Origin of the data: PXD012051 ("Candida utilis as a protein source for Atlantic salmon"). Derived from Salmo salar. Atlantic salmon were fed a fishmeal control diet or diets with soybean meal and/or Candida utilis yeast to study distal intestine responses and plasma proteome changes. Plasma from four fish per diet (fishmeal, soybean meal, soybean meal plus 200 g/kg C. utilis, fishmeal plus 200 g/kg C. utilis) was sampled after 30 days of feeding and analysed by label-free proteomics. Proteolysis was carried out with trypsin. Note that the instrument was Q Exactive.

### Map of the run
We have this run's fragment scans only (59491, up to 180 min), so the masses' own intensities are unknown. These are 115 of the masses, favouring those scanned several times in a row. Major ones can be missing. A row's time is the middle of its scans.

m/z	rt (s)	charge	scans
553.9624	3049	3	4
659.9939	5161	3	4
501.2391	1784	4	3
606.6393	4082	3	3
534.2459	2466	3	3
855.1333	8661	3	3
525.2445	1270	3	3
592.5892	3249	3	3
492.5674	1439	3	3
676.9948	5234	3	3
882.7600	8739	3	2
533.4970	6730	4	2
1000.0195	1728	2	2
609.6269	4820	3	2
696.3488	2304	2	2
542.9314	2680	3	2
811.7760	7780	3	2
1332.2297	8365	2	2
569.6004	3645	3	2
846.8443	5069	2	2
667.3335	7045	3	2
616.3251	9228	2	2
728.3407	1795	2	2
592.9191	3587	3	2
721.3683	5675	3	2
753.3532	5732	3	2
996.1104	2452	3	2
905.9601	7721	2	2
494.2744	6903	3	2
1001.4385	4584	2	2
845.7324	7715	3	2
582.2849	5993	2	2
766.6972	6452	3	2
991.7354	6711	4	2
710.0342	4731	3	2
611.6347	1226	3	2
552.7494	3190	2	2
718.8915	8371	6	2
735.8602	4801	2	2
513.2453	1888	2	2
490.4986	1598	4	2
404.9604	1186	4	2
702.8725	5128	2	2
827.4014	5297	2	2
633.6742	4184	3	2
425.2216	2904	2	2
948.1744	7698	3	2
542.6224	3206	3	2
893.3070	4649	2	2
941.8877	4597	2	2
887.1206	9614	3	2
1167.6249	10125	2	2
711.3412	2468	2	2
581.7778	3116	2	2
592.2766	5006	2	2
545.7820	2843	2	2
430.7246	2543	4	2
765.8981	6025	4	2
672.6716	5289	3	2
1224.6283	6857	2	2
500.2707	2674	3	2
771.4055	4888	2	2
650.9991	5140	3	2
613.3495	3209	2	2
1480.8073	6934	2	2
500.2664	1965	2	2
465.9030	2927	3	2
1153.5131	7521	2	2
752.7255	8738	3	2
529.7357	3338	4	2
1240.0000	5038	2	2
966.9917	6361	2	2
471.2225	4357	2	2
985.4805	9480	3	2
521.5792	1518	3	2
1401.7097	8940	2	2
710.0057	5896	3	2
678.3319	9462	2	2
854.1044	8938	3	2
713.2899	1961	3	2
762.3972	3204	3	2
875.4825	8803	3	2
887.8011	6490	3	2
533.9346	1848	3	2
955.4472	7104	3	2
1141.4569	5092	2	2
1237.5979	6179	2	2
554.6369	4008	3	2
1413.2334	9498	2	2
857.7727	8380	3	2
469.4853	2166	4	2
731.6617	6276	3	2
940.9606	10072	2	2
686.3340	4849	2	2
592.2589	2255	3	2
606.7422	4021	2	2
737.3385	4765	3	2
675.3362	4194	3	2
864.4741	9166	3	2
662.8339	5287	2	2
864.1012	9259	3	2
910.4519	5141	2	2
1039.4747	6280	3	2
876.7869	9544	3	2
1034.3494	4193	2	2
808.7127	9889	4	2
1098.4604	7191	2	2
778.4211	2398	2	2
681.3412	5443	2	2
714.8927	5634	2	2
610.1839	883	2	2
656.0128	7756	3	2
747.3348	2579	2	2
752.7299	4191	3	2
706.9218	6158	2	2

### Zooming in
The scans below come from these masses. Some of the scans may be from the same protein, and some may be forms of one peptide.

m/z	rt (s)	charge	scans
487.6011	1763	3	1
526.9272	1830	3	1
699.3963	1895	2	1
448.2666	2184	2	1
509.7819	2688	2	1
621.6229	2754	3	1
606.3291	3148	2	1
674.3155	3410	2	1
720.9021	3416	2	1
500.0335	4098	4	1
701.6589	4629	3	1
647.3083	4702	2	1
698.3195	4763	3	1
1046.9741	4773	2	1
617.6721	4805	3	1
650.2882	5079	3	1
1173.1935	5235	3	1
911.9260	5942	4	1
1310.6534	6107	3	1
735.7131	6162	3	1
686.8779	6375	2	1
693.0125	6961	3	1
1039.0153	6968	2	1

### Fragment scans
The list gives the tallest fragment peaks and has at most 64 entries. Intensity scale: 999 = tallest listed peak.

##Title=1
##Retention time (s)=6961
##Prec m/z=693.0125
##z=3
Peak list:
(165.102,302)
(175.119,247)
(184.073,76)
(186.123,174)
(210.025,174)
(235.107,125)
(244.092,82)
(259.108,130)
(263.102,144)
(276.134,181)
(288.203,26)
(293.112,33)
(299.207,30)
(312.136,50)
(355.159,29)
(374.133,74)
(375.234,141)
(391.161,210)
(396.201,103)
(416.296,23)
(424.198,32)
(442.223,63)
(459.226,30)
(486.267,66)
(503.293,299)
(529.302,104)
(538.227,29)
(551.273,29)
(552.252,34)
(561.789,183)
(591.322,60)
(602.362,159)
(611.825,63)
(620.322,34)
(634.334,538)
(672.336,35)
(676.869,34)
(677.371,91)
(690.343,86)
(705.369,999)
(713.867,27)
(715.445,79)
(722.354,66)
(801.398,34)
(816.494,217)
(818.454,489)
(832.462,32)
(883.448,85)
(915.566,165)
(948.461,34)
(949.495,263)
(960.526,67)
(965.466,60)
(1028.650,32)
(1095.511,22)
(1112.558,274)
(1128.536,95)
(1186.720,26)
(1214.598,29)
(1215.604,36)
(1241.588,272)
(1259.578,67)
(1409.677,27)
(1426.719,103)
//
Ion assignments: 175.12 -> y1, 186.12 -> internal GK, 235.11 -> internal DF-CO, 244.09 -> internal QD, 259.11 -> b2-NH3, 263.10 -> internal DF, 276.13 -> b2, 288.20 -> y2, 293.11 -> internal EY, 299.21 -> internal LGK, 374.13 -> b3-NH3, 375.23 -> y3, 391.16 -> b3, 486.27 -> y4-NH3, 503.29 -> y4, 538.23 -> b4, 552.25 -> internal KEYM, 634.33 -> y5, 705.37 -> y6, 713.87 -> y12 2+, 722.35 -> b12 2+, 818.45 -> y7, 949.50 -> y8, 965.47 -> b8, 1112.56 -> y9, 1128.54 -> b9, 1259.58 -> b10, 1426.72 -> y12
Interpretation: FQDFLGKEYMIAMQSLR
Est. probability: 99%
From: a variant or close relative of Serotransferrin-1 (tf1, P80426)

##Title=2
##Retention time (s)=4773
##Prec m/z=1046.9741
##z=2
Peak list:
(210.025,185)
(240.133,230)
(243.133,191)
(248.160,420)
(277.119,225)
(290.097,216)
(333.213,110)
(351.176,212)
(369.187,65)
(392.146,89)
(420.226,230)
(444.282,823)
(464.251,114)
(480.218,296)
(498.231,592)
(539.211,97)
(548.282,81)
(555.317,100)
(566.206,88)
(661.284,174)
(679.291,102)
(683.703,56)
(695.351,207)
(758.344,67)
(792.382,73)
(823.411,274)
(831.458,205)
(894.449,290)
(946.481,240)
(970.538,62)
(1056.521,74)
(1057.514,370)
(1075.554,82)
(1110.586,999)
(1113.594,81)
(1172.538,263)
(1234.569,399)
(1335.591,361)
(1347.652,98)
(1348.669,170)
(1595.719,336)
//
Ion assignments: 351.18 -> b3-H2O, 369.19 -> b3, 420.23 -> y3, 480.22 -> b4-H2O, 498.23 -> b4, 539.21 -> internal PYYD, 548.28 -> y4, 695.35 -> y5, 758.34 -> b6, 823.41 -> y7, 894.45 -> y8, 1057.51 -> y9, 1172.54 -> y10, 1335.59 -> y11, 1595.72 -> y13
Interpretation: SH[Oxidation]KEPYYDYAGAFQC[Carbamidomethyl]LK
Est. probability: 65%
From: Serotransferrin-1 (tf1, P80426) (or a close relative), if the peptide is right

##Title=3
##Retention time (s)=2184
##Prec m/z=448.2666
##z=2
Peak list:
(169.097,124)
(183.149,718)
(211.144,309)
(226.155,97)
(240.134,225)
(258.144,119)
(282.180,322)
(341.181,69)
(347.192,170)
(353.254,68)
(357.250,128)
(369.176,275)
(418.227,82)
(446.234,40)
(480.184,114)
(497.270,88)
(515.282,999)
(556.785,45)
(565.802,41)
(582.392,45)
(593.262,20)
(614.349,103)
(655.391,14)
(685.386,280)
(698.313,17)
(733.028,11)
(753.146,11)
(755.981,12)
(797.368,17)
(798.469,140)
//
Ion assignments: 169.10 -> internal PA, 183.15 -> a2, 211.14 -> b2, 240.13 -> internal PAA, 258.14 -> y5 2+, 282.18 -> b3, 347.19 -> y3, 369.18 -> internal PAAE, 418.23 -> y4, 497.27 -> y5-H2O, 515.28 -> y5, 614.35 -> y6, 685.39 -> y7, 798.47 -> y8
Interpretation: PLAVPAAEK
Est. probability: 99%
From: Serotransferrin-1 (tf1, P80426) (or a close relative)

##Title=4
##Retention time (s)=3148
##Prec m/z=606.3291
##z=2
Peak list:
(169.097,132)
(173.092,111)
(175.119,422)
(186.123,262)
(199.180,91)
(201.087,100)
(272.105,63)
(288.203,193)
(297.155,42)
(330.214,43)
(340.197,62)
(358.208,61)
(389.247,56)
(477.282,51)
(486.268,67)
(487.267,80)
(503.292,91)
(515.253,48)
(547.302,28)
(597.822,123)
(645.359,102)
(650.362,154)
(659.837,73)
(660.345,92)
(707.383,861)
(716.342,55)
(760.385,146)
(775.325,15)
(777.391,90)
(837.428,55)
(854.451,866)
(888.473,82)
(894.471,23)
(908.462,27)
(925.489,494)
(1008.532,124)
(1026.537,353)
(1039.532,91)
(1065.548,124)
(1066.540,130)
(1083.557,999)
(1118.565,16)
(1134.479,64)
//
Ion assignments: 169.10 -> b2-NH3, 173.09 -> internal TA, 175.12 -> y1, 186.12 -> b2, 288.20 -> y2, 330.21 -> a4, 340.20 -> b4-H2O, 358.21 -> b4, 389.25 -> y3, 486.27 -> y4-NH3, 487.27 -> b5-H2O, 503.29 -> y4, 597.82 -> precursor-NH3 2+, 650.36 -> y5, 707.38 -> y6, 837.43 -> y7-NH3, 854.45 -> y7, 908.46 -> y8-NH3, 925.49 -> y8, 1008.53 -> y9-H2O, 1026.54 -> y9, 1065.55 -> y10-H2O, 1066.54 -> y10-NH3, 1083.56 -> y10
Interpretation: KGTAFGFNTLR
Est. probability: 99%
From: a variant or close relative of Serotransferrin-1 (tf1, P80426)

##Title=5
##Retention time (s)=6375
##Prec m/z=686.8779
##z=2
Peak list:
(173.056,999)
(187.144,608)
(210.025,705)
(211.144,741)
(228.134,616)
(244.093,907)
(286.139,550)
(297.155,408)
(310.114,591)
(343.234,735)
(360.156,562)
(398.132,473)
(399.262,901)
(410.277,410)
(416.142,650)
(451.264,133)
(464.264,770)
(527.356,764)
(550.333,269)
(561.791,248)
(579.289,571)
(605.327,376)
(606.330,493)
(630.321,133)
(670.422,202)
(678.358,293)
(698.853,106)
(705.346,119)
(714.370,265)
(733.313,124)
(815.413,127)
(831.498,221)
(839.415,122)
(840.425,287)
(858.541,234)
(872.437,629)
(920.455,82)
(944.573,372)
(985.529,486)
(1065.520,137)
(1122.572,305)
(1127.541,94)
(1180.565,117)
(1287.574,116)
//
Ion assignments: 173.06 -> b2, 244.09 -> b3, 286.14 -> internal DVA, 398.13 -> b5-H2O, 399.26 -> y4, 410.28 -> internal KPLA, 416.14 -> b5, 527.36 -> y5, 678.36 -> precursor-NH3 2+, 733.31 -> b8, 858.54 -> y8
Interpretation: DGAGDVAFIKPLAV
Est. probability: 99%
From: Serotransferrin-1 (tf1, P80426) (or a close relative)

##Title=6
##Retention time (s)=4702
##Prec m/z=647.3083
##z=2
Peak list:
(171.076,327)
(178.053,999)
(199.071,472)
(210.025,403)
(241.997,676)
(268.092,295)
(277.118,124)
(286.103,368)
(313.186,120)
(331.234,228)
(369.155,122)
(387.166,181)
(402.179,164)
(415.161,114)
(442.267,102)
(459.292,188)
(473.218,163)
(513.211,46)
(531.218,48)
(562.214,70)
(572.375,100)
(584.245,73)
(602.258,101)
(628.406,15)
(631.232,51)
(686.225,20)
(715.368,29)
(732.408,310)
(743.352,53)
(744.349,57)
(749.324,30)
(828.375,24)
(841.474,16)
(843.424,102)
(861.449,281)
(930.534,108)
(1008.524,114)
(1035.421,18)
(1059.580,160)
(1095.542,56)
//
Ion assignments: 171.08 -> a2, 199.07 -> b2, 268.09 -> b3-H2O, 277.12 -> internal FE, 286.10 -> b3, 313.19 -> internal IQA, 331.23 -> y3, 402.18 -> internal C[Carbamidomethyl]IQ, 415.16 -> b4-H2O, 442.27 -> y4-NH3, 459.29 -> y4, 473.22 -> internal C[Carbamidomethyl]IQA, 562.21 -> b5, 572.38 -> y5, 732.41 -> y6, 861.45 -> y7, 1008.52 -> y8, 1095.54 -> y9
Interpretation: [Delta:H(2)C(2)]-DGSFEC[Carbamidomethyl]IQAIK
Est. probability: 90%
From: Serotransferrin-1 (tf1, P80426) (or a close relative)

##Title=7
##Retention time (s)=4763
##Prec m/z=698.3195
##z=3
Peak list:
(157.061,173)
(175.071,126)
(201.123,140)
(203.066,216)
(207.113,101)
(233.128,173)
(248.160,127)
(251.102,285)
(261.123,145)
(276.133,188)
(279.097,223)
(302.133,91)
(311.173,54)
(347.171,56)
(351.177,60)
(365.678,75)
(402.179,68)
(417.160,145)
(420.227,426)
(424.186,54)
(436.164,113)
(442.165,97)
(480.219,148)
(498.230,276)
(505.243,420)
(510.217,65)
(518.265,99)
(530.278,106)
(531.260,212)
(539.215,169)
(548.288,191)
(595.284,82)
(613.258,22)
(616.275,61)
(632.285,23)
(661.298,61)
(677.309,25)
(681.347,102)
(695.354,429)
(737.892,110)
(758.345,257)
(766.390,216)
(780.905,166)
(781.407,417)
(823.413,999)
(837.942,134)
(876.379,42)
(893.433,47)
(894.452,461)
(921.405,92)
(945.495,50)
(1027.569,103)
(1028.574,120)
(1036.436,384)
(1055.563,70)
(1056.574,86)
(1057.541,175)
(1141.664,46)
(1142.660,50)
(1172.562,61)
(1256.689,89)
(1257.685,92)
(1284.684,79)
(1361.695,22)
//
Ion assignments: 233.13 -> internal PY-CO, 251.10 -> internal YD-CO, 261.12 -> internal PY, 276.13 -> internal FQ, 279.10 -> internal YD, 347.17 -> internal AFQ, 351.18 -> b3-H2O, 402.18 -> internal QC[Carbamidomethyl]L, 420.23 -> y3, 424.19 -> internal PYY, 436.16 -> internal FQC[Carbamidomethyl], 480.22 -> b4-H2O, 498.23 -> b4, 530.28 -> y4-H2O, 531.26 -> y4-NH3, 539.22 -> internal PYYD, 548.29 -> y4, 595.28 -> b5, 695.35 -> y5, 758.35 -> b6, 766.39 -> y6, 823.41 -> y7, 894.45 -> y8, 921.41 -> b7, 1036.44 -> b8
Interpretation: SH[Oxidation]KEPYYDYAGAFQC[Carbamidomethyl]LK
Est. probability: 30%
From: Serotransferrin-1 (tf1, P80426) (or a close relative), if the peptide is right

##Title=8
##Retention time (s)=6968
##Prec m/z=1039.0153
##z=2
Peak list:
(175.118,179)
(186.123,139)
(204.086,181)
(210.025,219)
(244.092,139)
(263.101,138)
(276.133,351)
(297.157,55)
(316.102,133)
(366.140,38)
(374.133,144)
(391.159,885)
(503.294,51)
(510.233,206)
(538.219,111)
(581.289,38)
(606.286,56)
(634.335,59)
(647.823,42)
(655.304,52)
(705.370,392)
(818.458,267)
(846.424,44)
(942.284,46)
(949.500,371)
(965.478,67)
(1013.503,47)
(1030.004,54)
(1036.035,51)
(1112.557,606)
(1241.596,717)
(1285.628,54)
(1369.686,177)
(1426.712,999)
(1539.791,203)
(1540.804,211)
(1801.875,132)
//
The same neutral mass as scan 1, in a different charge state and at about the same time. The peaks in common include that scan's y1, y4, y5, y6, y7, y8, y9 and y12.
Ion assignments: 175.12 -> y1, 186.12 -> internal GK, 244.09 -> internal QD, 263.10 -> internal DF, 276.13 -> b2, 374.13 -> b3-NH3, 391.16 -> b3, 503.29 -> y4, 510.23 -> a4, 538.22 -> b4, 634.34 -> y5, 705.37 -> y6, 818.46 -> y7, 949.50 -> y8, 965.48 -> b8, 1030.00 -> precursor-H2O 2+, 1112.56 -> y9, 1241.60 -> y10, 1369.69 -> y11, 1426.71 -> y12, 1539.79 -> y13, 1540.80 -> y13 isotope, 1801.88 -> y15
Interpretation: FQDFLGKEYMIAMQSLR
Est. probability: 99%
From: a variant or close relative of Serotransferrin-1 (tf1, P80426)

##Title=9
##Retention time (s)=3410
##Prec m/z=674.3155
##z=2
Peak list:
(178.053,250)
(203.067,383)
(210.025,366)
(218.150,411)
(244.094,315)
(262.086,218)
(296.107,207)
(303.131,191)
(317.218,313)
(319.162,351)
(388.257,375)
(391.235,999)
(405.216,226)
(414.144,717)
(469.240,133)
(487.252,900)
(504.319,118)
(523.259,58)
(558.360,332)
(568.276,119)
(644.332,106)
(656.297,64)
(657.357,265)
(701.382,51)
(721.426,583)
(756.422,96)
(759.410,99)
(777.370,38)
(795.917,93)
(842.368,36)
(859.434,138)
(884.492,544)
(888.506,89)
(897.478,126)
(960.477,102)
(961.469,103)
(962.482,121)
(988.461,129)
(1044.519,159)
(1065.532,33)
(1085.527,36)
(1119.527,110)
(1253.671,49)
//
Ion assignments: 203.07 -> b2, 218.15 -> y2, 317.22 -> y3, 388.26 -> y4, 405.22 -> internal YAVA, 558.36 -> y6, 721.43 -> y7, 884.49 -> y8, 1044.52 -> y9
Interpretation: SDTC[Carbamidomethyl]YYAVAVAK
Est. probability: 99%
From: Serotransferrin-1 (tf1, P80426) (or a close relative)

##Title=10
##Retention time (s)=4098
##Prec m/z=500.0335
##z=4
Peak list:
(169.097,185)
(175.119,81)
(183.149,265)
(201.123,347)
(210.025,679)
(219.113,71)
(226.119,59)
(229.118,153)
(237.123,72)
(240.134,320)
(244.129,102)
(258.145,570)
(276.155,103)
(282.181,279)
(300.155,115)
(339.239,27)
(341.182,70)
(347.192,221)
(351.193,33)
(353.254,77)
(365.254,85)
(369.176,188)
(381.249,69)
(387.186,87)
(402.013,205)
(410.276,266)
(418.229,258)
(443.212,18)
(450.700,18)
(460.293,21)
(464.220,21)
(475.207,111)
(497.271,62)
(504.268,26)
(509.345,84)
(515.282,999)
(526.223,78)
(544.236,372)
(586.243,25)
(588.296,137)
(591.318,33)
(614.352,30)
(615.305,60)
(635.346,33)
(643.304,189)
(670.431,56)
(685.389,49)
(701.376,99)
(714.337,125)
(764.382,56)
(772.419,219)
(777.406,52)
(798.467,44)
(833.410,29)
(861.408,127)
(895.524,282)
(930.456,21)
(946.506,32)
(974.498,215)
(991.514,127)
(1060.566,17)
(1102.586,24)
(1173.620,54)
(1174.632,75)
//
Relative to scan 3, this peptide measures about 1101.59 Da heavier. Shared peaks include scan 3's y3, y4, y5, y5 2+, y6, y7 and y8.
Ion assignments: 169.10 -> internal PA, 219.11 -> internal AF, 226.12 -> b2-H2O, 240.13 -> internal PAA, 244.13 -> b2, 258.15 -> y5 2+, 276.16 -> y2, 282.18 -> internal PLA, 339.24 -> internal IKP, 347.19 -> y3, 369.18 -> internal PAAE, 381.25 -> internal PLAV, 410.28 -> internal KPLA, 418.23 -> y4, 460.29 -> internal AFIK, 497.27 -> y5-H2O, 515.28 -> y5, 526.22 -> b6-H2O, 544.24 -> b6, 591.32 -> b12-H2O 2+, 614.35 -> y6, 615.31 -> a7, 643.30 -> b7, 685.39 -> y7, 714.34 -> b8, 798.47 -> y8, 833.41 -> a9, 861.41 -> b9, 895.52 -> y9, 974.50 -> b10, 1102.59 -> b11
Interpretation: KDGAGDVAFIKPLAVPAAEK
Est. probability: 99%
From: Serotransferrin-1 (tf1, P80426) (or a close relative)

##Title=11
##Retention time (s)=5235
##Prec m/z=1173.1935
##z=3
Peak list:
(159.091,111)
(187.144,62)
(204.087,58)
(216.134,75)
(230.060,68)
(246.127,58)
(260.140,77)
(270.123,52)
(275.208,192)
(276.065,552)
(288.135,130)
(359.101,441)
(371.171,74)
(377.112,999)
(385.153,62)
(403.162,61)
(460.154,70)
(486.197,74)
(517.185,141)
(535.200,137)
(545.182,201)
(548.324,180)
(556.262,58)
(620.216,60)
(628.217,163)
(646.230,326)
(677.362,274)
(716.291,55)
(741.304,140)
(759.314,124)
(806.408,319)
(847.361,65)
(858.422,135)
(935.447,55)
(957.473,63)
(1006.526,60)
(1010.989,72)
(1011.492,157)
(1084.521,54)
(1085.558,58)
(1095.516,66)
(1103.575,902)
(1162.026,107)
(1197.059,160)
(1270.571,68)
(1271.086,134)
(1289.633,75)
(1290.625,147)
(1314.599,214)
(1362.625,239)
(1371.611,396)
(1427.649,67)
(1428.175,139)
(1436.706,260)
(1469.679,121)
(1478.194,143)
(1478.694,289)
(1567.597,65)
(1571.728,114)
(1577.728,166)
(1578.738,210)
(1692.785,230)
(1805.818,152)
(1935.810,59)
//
Ion assignments: 159.09 -> imm. W, 216.13 -> internal SK, 260.14 -> internal TW-CO, 270.12 -> internal TW-H2O, 275.21 -> y2, 276.07 -> b2, 288.14 -> internal TW, 359.10 -> b3-H2O, 377.11 -> b3, 385.15 -> internal DTW-H2O, 403.16 -> internal DTW, 545.18 -> b4-H2O, 548.32 -> y4, 556.26 -> internal PTVEE, 646.23 -> b5-H2O, 677.36 -> y5, 716.29 -> internal PTVEEC[Carbamidomethyl], 759.31 -> b6-H2O, 806.41 -> y6, 1006.53 -> y8, 1010.99 -> y17 2+, 1011.49 -> y17 2+ isotope, 1085.56 -> y9-H2O, 1095.52 -> y19-NH3 2+, 1103.58 -> y9, 1197.06 -> y21 2+, 1270.57 -> y22 2+, 1289.63 -> y11, 1362.63 -> y24-NH3 2+, 1427.65 -> y25 2+, 1469.68 -> y26-NH3 2+, 1478.19 -> y26 2+, 1478.69 -> y26 2+ isotope, 1567.60 -> b14-NH3, 1577.73 -> y13, 1578.74 -> y13 isotope, 1805.82 -> y15
Interpretation: C[Carbamidomethyl]DTWTINSFADGESKIDC[Carbamidomethyl]QDAPTVEEC[Carbamidomethyl]IKK
Est. probability: 99%
From: a variant or close relative of Serotransferrin-1 (tf1, P80426)

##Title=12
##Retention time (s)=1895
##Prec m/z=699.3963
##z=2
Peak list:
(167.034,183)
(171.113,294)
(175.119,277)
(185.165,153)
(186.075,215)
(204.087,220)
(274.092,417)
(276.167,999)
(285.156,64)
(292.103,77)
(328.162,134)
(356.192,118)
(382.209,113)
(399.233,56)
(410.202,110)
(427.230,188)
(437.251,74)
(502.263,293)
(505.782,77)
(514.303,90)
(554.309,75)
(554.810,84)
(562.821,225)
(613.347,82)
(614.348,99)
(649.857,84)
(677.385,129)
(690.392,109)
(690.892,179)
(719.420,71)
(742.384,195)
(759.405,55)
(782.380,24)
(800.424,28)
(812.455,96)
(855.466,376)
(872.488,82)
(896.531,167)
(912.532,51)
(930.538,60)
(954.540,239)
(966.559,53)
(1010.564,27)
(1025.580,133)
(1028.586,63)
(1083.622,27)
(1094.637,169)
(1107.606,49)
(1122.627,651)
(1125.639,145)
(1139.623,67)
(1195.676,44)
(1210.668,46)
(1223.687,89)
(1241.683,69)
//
Ion assignments: 171.11 -> b2, 175.12 -> y1, 276.17 -> y2, 285.16 -> internal NAV, 328.16 -> internal AANA, 356.19 -> b4, 399.23 -> a5, 410.20 -> b5-NH3, 427.23 -> b5, 502.26 -> y4, 614.35 -> y11 2+, 649.86 -> y12 2+, 690.39 -> precursor-H2O 2+, 690.89 -> precursor-H2O 2+ isotope, 742.38 -> y6-NH3, 759.41 -> y6, 855.47 -> y7-NH3, 872.49 -> y7, 896.53 -> b9, 954.54 -> y8-NH3, 1025.58 -> y9-NH3, 1094.64 -> a11, 1122.63 -> b11, 1139.62 -> y10-NH3
Interpretation: VAANAVITRPETR
Est. probability: 99%
From: a variant or close relative of Serotransferrin-1 (tf1, P80426)

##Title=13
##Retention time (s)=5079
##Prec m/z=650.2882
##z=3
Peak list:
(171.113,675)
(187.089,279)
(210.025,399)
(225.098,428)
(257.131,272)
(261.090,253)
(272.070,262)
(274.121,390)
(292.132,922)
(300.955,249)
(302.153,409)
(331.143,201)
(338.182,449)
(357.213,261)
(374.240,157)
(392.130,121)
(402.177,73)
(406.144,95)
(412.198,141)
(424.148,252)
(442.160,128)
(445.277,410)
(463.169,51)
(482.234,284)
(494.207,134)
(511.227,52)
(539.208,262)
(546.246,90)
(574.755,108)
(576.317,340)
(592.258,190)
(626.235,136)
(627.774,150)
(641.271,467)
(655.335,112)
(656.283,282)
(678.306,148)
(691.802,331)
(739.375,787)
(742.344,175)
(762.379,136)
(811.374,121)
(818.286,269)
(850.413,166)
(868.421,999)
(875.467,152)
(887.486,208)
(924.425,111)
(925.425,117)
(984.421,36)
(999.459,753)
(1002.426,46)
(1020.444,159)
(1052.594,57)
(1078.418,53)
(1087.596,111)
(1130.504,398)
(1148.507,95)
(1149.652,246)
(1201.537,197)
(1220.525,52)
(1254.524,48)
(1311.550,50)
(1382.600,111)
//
Ion assignments: 225.10 -> b2, 274.12 -> y2-H2O, 292.13 -> y2, 402.18 -> y3-H2O, 442.16 -> internal YYD, 482.23 -> b4, 592.26 -> b9 2+, 627.77 -> b10 2+, 656.28 -> b11 2+, 691.80 -> b12 2+, 742.34 -> b6, 1002.43 -> b8-H2O, 1020.44 -> b8, 1254.52 -> b10, 1311.55 -> b11, 1382.60 -> b12
Interpretation: SHKEPYYDYAGAFQC[Carbamidomethyl]L
Est. probability: 99%
From: Serotransferrin-1 (tf1, P80426) (or a close relative)

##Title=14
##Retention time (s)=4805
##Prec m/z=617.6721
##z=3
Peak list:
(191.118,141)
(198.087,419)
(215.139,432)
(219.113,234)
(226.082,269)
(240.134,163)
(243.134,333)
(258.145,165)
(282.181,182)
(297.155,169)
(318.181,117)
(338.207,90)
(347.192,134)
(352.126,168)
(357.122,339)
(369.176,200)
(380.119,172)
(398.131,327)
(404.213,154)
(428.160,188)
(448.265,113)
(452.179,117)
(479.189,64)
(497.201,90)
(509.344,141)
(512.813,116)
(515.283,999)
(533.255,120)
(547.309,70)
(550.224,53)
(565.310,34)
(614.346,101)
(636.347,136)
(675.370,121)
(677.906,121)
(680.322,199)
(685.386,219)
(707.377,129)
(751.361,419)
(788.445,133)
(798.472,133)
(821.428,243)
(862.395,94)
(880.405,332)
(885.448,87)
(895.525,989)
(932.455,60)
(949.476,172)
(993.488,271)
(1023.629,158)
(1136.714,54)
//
Relative to scan 10, this peptide measures about 146.11 Da lighter. The peaks in common include that scan's y3, y5, y5 2+, y6, y7, y8 and y9. Moved by the same mass: that scan's b6 to 398.13 (b5 here), b7 to 497.20 (b6 here).
Ion assignments: 191.12 -> internal AF-CO, 198.09 -> a3, 219.11 -> internal AF, 226.08 -> b3, 240.13 -> internal PAA, 258.15 -> y5 2+, 282.18 -> internal PLA, 318.18 -> internal VAF, 347.19 -> y3, 369.18 -> internal PAAE, 380.12 -> b5-H2O, 398.13 -> b5, 448.27 -> y9 2+, 479.19 -> b6-H2O, 497.20 -> b6, 515.28 -> y5, 550.22 -> b7-H2O, 614.35 -> y6, 677.91 -> y13 2+, 685.39 -> y7, 798.47 -> y8, 895.53 -> y9, 1023.63 -> y10, 1136.71 -> y11
Interpretation: D[Dehydrated]GAGDVAFIKPLAVPAAEK
Est. probability: 70%
Also possible: DGAGD[Dehydrated]VAFIKPLAVPAAEK (confidence 15%)
From: Serotransferrin-1 (tf1, P80426) (or a close relative)

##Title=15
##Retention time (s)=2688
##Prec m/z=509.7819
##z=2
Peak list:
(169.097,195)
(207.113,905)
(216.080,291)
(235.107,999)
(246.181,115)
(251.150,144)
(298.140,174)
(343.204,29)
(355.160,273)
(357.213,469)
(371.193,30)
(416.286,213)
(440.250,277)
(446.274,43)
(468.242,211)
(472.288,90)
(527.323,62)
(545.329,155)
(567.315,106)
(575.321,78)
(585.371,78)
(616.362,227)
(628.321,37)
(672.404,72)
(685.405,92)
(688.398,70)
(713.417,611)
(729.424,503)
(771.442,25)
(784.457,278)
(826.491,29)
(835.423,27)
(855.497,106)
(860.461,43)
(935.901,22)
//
Ion assignments: 169.10 -> internal AP, 207.11 -> a2, 235.11 -> b2, 246.18 -> y2, 298.14 -> internal PAE, 355.16 -> internal PAEG, 357.21 -> y7 2+, 371.19 -> internal AEGI, 416.29 -> y4, 468.24 -> internal PAEGI, 527.32 -> y5-H2O, 545.33 -> y5, 567.32 -> internal PAEGIV, 616.36 -> y6, 713.42 -> y7, 784.46 -> y8, 855.50 -> y9
Interpretation: YAAPAEGIVK
Est. probability: 99%
From: Serotransferrin-1 (tf1, P80426) (or a close relative)

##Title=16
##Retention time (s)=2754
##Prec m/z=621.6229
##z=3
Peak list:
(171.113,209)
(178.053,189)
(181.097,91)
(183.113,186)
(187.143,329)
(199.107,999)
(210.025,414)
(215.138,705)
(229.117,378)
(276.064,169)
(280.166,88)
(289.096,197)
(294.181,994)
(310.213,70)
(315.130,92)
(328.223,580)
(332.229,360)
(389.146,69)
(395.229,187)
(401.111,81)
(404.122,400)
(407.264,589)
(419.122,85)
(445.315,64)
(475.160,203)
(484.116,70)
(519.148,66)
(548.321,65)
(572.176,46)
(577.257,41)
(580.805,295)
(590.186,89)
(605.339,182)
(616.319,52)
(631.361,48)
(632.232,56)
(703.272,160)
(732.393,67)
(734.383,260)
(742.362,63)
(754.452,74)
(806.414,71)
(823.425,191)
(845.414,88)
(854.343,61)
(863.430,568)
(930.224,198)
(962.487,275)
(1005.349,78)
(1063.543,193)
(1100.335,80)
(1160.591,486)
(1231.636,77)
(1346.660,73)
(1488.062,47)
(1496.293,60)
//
Ion assignments: 229.12 -> b2, 315.13 -> internal QDA, 332.23 -> y2, 389.15 -> b3, 401.11 -> internal EEC[Carbamidomethyl]-H2O, 404.12 -> internal DC[Carbamidomethyl]Q, 419.12 -> internal EEC[Carbamidomethyl], 445.32 -> y3, 475.16 -> internal C[Carbamidomethyl]QDA, 519.15 -> internal DC[Carbamidomethyl]QD, 580.81 -> y9 2+, 605.34 -> y4, 616.32 -> y10 2+, 632.23 -> b5, 703.27 -> b6, 734.38 -> y5, 845.41 -> y6-H2O, 863.43 -> y6, 962.49 -> y7, 1063.54 -> y8, 1160.59 -> y9, 1231.64 -> y10, 1346.66 -> y11
Interpretation: IDC[Carbamidomethyl]QDAPTVEEC[Carbamidomethyl]IK[Carbamidomethyl]K
Est. probability: 65%
Also possible: IDC[Carbamidomethyl]QDAPTVEEC[Carbamidomethyl]IKK[Carbamidomethyl] (confidence 5%)
From: a variant or close relative of Serotransferrin-1 (tf1, P80426), if the peptide is right

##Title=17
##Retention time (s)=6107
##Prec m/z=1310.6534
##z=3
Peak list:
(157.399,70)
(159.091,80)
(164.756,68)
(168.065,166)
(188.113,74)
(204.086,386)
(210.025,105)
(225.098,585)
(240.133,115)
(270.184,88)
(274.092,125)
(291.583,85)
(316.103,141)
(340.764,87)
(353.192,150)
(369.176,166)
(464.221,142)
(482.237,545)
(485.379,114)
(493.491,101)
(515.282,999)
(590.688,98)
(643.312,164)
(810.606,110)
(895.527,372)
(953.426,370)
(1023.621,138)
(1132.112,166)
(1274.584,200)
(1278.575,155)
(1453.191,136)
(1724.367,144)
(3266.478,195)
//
Ion assignments: 225.10 -> b2, 240.13 -> internal PAA, 353.19 -> b3, 369.18 -> internal PAAE, 464.22 -> b4-H2O, 482.24 -> b4, 515.28 -> y5, 895.53 -> y9, 1023.62 -> y10, 1278.58 -> b23-NH3 2+
Interpretation: SHKEPYYDYAGAFQC[Carbamidomethyl]LKDGAGDVAFIKPLAVPAAEK at M+3
Est. probability: 55%
From: Serotransferrin-1 (tf1, P80426) (or a close relative), if the peptide is right

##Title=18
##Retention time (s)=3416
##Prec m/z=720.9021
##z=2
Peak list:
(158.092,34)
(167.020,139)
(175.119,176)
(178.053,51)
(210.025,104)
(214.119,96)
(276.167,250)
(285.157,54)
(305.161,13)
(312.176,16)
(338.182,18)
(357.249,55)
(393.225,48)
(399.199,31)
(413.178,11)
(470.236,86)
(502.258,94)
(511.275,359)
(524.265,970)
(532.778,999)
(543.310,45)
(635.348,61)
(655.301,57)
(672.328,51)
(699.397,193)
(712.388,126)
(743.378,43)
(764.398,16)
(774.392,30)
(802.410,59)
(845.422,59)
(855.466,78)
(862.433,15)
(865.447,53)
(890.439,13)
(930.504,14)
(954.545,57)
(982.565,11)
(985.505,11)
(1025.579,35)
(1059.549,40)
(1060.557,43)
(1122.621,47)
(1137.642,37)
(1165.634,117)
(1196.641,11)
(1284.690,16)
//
Compared with scan 12, this peptide measures about 43.01 Da heavier. Shared peaks include that scan's y1, y2 and y4. Shifted by that mass: that scan's b2 to 214.12, b4 to 399.20, b5 to 470.24, b11 to 1165.63.
Ion assignments: 158.09 -> y1-NH3, 175.12 -> y1, 214.12 -> b2, 276.17 -> y2, 285.16 -> b3, 399.20 -> b4, 470.24 -> b5, 502.26 -> y4, 712.39 -> precursor-NH3 2+, 855.47 -> y7-NH3, 954.55 -> y8-NH3, 1025.58 -> y9-NH3, 1137.64 -> a11, 1165.63 -> b11
Interpretation: [Carbamyl]-VAANAVITRPETR
Est. probability: 90%
From: a variant or close relative of Serotransferrin-1 (tf1, P80426)

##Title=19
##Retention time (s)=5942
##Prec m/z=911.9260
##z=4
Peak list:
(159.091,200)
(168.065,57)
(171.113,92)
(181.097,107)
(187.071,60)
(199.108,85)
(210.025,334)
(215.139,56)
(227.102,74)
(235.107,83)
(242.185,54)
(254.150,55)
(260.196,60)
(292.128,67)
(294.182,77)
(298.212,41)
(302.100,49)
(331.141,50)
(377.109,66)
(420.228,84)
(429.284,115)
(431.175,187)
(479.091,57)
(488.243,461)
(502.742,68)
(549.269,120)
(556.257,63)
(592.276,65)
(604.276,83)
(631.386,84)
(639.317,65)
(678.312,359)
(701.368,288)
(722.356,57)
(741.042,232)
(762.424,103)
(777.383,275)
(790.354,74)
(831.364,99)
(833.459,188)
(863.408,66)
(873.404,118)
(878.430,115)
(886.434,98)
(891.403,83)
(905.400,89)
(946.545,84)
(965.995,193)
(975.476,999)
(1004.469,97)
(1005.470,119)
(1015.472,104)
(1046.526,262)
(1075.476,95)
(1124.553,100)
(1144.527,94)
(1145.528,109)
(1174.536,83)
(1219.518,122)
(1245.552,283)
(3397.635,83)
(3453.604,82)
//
Ion assignments: 159.09 -> imm. W, 171.11 -> internal PT-CO, 181.10 -> internal PT-H2O, 187.07 -> internal AD, 199.11 -> internal PT, 215.14 -> internal TI, 235.11 -> internal SF, 242.19 -> y2-H2O, 260.20 -> y2, 302.10 -> internal DGE, 331.14 -> y5-NH3 2+, 377.11 -> internal C[Carbamidomethyl]DT, 420.23 -> y3, 488.24 -> y8 2+, 502.74 -> b8 2+, 549.27 -> y4, 556.26 -> internal PTVEE, 604.28 -> b5, 678.31 -> y5, 777.38 -> y6, 790.35 -> b6, 863.41 -> a7, 873.40 -> b7-H2O, 878.43 -> y7, 891.40 -> b7, 975.48 -> y8, 1004.47 -> b8, 1005.47 -> b8 isotope, 1015.47 -> y17-H2O 2+, 1046.53 -> y9, 1144.53 -> y10-NH3, 1145.53 -> y10-NH3 isotope
Interpretation: VKC[Carbamidomethyl]DTWTINSFADGEIKIDC[Carbamidomethyl]QDAPTVEEC[Carbamidomethyl]IK at M+2
Est. probability: 85%
From: a variant or close relative of Serotransferrin-1 (tf1, P80426)

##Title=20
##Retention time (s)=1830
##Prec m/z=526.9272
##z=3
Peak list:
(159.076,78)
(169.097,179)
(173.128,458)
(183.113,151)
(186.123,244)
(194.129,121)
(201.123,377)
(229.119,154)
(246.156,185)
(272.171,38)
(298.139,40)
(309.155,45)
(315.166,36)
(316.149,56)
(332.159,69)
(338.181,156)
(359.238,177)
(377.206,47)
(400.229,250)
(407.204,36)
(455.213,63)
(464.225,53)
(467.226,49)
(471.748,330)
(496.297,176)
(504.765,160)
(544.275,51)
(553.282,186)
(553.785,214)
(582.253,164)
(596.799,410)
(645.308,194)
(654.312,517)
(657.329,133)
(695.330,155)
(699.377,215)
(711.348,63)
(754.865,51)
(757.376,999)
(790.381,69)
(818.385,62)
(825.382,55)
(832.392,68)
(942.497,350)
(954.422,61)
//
Ion assignments: 159.08 -> b2, 173.13 -> internal SI-CO, 183.11 -> internal SI-H2O, 201.12 -> internal SI, 229.12 -> internal ID, 246.16 -> y2, 298.14 -> internal SID-H2O, 316.15 -> internal SID, 359.24 -> y3, 471.75 -> y7 2+, 496.30 -> y4, 544.28 -> y8-H2O 2+, 553.28 -> y8 2+, 553.79 -> y8 2+ isotope, 596.80 -> y9 2+, 645.31 -> y10-H2O 2+, 654.31 -> y10 2+, 757.38 -> y6, 942.50 -> y7
Interpretation: ASIDSYK[Carbamidomethyl]TC[Carbamidomethyl]HLAR
Est. probability: 90%
From: Serotransferrin-1 (tf1, P80426) (or a close relative)

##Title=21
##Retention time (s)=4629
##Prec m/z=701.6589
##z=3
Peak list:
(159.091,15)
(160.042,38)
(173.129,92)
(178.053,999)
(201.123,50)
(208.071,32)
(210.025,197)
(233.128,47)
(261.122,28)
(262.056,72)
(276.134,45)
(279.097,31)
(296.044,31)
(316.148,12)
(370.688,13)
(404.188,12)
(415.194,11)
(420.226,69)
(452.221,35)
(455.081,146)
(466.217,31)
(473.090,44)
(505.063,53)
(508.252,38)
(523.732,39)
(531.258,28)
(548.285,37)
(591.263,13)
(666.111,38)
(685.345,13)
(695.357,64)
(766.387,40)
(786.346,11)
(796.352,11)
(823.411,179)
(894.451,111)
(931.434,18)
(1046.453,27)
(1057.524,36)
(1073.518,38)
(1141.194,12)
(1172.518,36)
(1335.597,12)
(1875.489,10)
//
Ion assignments: 276.13 -> internal GAF, 420.23 -> y3, 466.22 -> b7 2+, 508.25 -> b4, 523.73 -> b8 2+, 531.26 -> y4-NH3, 548.29 -> y4, 695.36 -> y5, 766.39 -> y6, 823.41 -> y7, 894.45 -> y8, 931.43 -> b7, 1046.45 -> b8, 1057.52 -> y9, 1172.52 -> y10, 1335.60 -> y11
Interpretation: [Delta:H(2)C(2)]-SHKEPYYDYAGAFQC[Carbamidomethyl]LK
Est. probability: 70%
From: Serotransferrin-1 (tf1, P80426) (or a close relative), if the peptide is right

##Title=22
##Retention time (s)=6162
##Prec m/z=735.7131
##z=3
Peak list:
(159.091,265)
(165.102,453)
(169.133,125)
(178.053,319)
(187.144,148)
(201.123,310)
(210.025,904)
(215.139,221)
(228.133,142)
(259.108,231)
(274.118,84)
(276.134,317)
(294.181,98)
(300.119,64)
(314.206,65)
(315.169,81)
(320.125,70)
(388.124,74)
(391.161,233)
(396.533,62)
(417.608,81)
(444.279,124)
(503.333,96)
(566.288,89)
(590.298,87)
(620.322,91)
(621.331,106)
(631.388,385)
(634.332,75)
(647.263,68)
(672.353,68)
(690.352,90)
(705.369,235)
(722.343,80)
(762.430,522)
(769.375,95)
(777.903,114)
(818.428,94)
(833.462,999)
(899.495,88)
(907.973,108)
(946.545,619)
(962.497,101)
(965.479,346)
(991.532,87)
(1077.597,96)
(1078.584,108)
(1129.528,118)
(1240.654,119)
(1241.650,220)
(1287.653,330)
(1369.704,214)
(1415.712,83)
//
Relative to scan 8, the neutral mass is about 128.10 Da heavier. Shared peaks include scan 8's b2, b3 and b8. Moved by the same mass: that scan's y4 to 631.39 (y5 here), y5 to 762.43 (y6 here), y6 to 833.46 (y7 here), y7 to 946.55 (y8 here), y8 to 1077.60 (y9 here).
Ion assignments: 201.12 -> internal SL, 259.11 -> b2-NH3, 276.13 -> b2, 315.17 -> internal GKE, 391.16 -> b3, 503.33 -> y4, 631.39 -> y5, 722.34 -> b12 2+, 762.43 -> y6, 777.90 -> y13 2+, 818.43 -> b7-H2O, 833.46 -> y7, 907.97 -> y15 2+, 946.55 -> y8, 965.48 -> b8, 1077.60 -> y9, 1240.65 -> y10, 1369.70 -> y11
Interpretation: FQDFLGKEYMIAMQSLRK
Est. probability: 99%
From: a variant or close relative of Serotransferrin-1 (tf1, P80426)

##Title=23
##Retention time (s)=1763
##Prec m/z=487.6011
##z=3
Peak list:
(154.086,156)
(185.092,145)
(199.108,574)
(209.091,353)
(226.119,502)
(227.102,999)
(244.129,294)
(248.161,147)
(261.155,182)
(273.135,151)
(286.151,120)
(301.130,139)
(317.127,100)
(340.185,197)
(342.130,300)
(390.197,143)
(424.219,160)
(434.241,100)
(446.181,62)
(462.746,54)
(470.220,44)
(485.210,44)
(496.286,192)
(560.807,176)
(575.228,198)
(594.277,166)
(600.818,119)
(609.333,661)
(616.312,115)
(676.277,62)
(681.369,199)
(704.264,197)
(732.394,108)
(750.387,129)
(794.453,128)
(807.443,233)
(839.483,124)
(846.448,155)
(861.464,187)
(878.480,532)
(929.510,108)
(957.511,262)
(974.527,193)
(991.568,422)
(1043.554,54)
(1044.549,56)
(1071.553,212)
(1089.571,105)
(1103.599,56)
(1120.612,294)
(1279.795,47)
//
Ion assignments: 226.12 -> b2-H2O, 227.10 -> b2-NH3, 244.13 -> b2, 261.16 -> y2, 340.19 -> internal PEL, 342.13 -> internal DPE, 424.22 -> y3, 462.75 -> b8 2+, 470.22 -> b4, 496.29 -> y8 2+, 560.81 -> y9 2+, 600.82 -> b10 2+, 609.33 -> y10 2+, 681.37 -> internal PELANR, 807.44 -> y6, 861.46 -> y7-NH3, 878.48 -> y7, 974.53 -> y8-NH3, 991.57 -> y8, 1120.61 -> y9
Interpretation: KDPELANRIYNK
Est. probability: 99%
From: Serotransferrin-1 (tf1, P80426) (or a close relative)

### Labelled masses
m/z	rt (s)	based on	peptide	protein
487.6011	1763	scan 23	KDPELANRIYNK	tf1 (or a close relative)
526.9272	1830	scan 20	ASIDSYK[Carbamidomethyl]TC[Carbamidomethyl]HLAR	tf1 (or a close relative)
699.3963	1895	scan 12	VAANAVITRPETR	a variant or close relative of tf1
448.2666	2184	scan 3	PLAVPAAEK	tf1 (or a close relative)
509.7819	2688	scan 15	YAAPAEGIVK	tf1 (or a close relative)
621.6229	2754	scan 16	IDC[Carbamidomethyl]QDAPTVEEC[Carbamidomethyl]IK[Carbamidomethyl]K (uncertain)	a variant or close relative of tf1, if the peptide is right
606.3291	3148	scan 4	KGTAFGFNTLR	a variant or close relative of tf1
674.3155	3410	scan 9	SDTC[Carbamidomethyl]YYAVAVAK	tf1 (or a close relative)
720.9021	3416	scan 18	[Carbamyl]-VAANAVITRPETR	a variant or close relative of tf1
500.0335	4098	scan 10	KDGAGDVAFIKPLAVPAAEK	tf1 (or a close relative)
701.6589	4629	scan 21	[Delta:H(2)C(2)]-SHKEPYYDYAGAFQC[Carbamidomethyl]LK (uncertain)	tf1 (or a close relative), if the peptide is right
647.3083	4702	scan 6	[Delta:H(2)C(2)]-DGSFEC[Carbamidomethyl]IQAIK	tf1 (or a close relative)
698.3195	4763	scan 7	SH[Oxidation]KEPYYDYAGAFQC[Carbamidomethyl]LK (only a guess)	tf1 (or a close relative), if the peptide is right
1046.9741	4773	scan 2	SH[Oxidation]KEPYYDYAGAFQC[Carbamidomethyl]LK (uncertain)	tf1 (or a close relative), if the peptide is right
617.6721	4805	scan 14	D[Dehydrated]GAGDVAFIKPLAVPAAEK (site uncertain)	tf1 (or a close relative)
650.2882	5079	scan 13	SHKEPYYDYAGAFQC[Carbamidomethyl]L	tf1 (or a close relative)
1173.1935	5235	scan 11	C[Carbamidomethyl]DTWTINSFADGESKIDC[Carbamidomethyl]QDAPTVEEC[Carbamidomethyl]IKK	a variant or close relative of tf1
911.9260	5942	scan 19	VKC[Carbamidomethyl]DTWTINSFADGEIKIDC[Carbamidomethyl]QDAPTVEEC[Carbamidomethyl]IK at M+2	a variant or close relative of tf1
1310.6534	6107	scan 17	SHKEPYYDYAGAFQC[Carbamidomethyl]LKDGAGDVAFIKPLAVPAAEK at M+3 (uncertain)	tf1 (or a close relative), if the peptide is right
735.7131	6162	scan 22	FQDFLGKEYMIAMQSLRK	a variant or close relative of tf1
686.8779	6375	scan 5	DGAGDVAFIKPLAV	tf1 (or a close relative)
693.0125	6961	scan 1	FQDFLGKEYMIAMQSLR	a variant or close relative of tf1
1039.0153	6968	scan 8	FQDFLGKEYMIAMQSLR	a variant or close relative of tf1

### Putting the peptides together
- Scans 1, 3, 4, 5, 6, 8, 9, 10, 11, 12, 13, 14, 15, 18, 19, 20, 22 and 23: 16 peptides of Serotransferrin-1 (tf1, P80426) or of its close relatives. Scans 2, 7, 16, 17 and 21 may belong here too.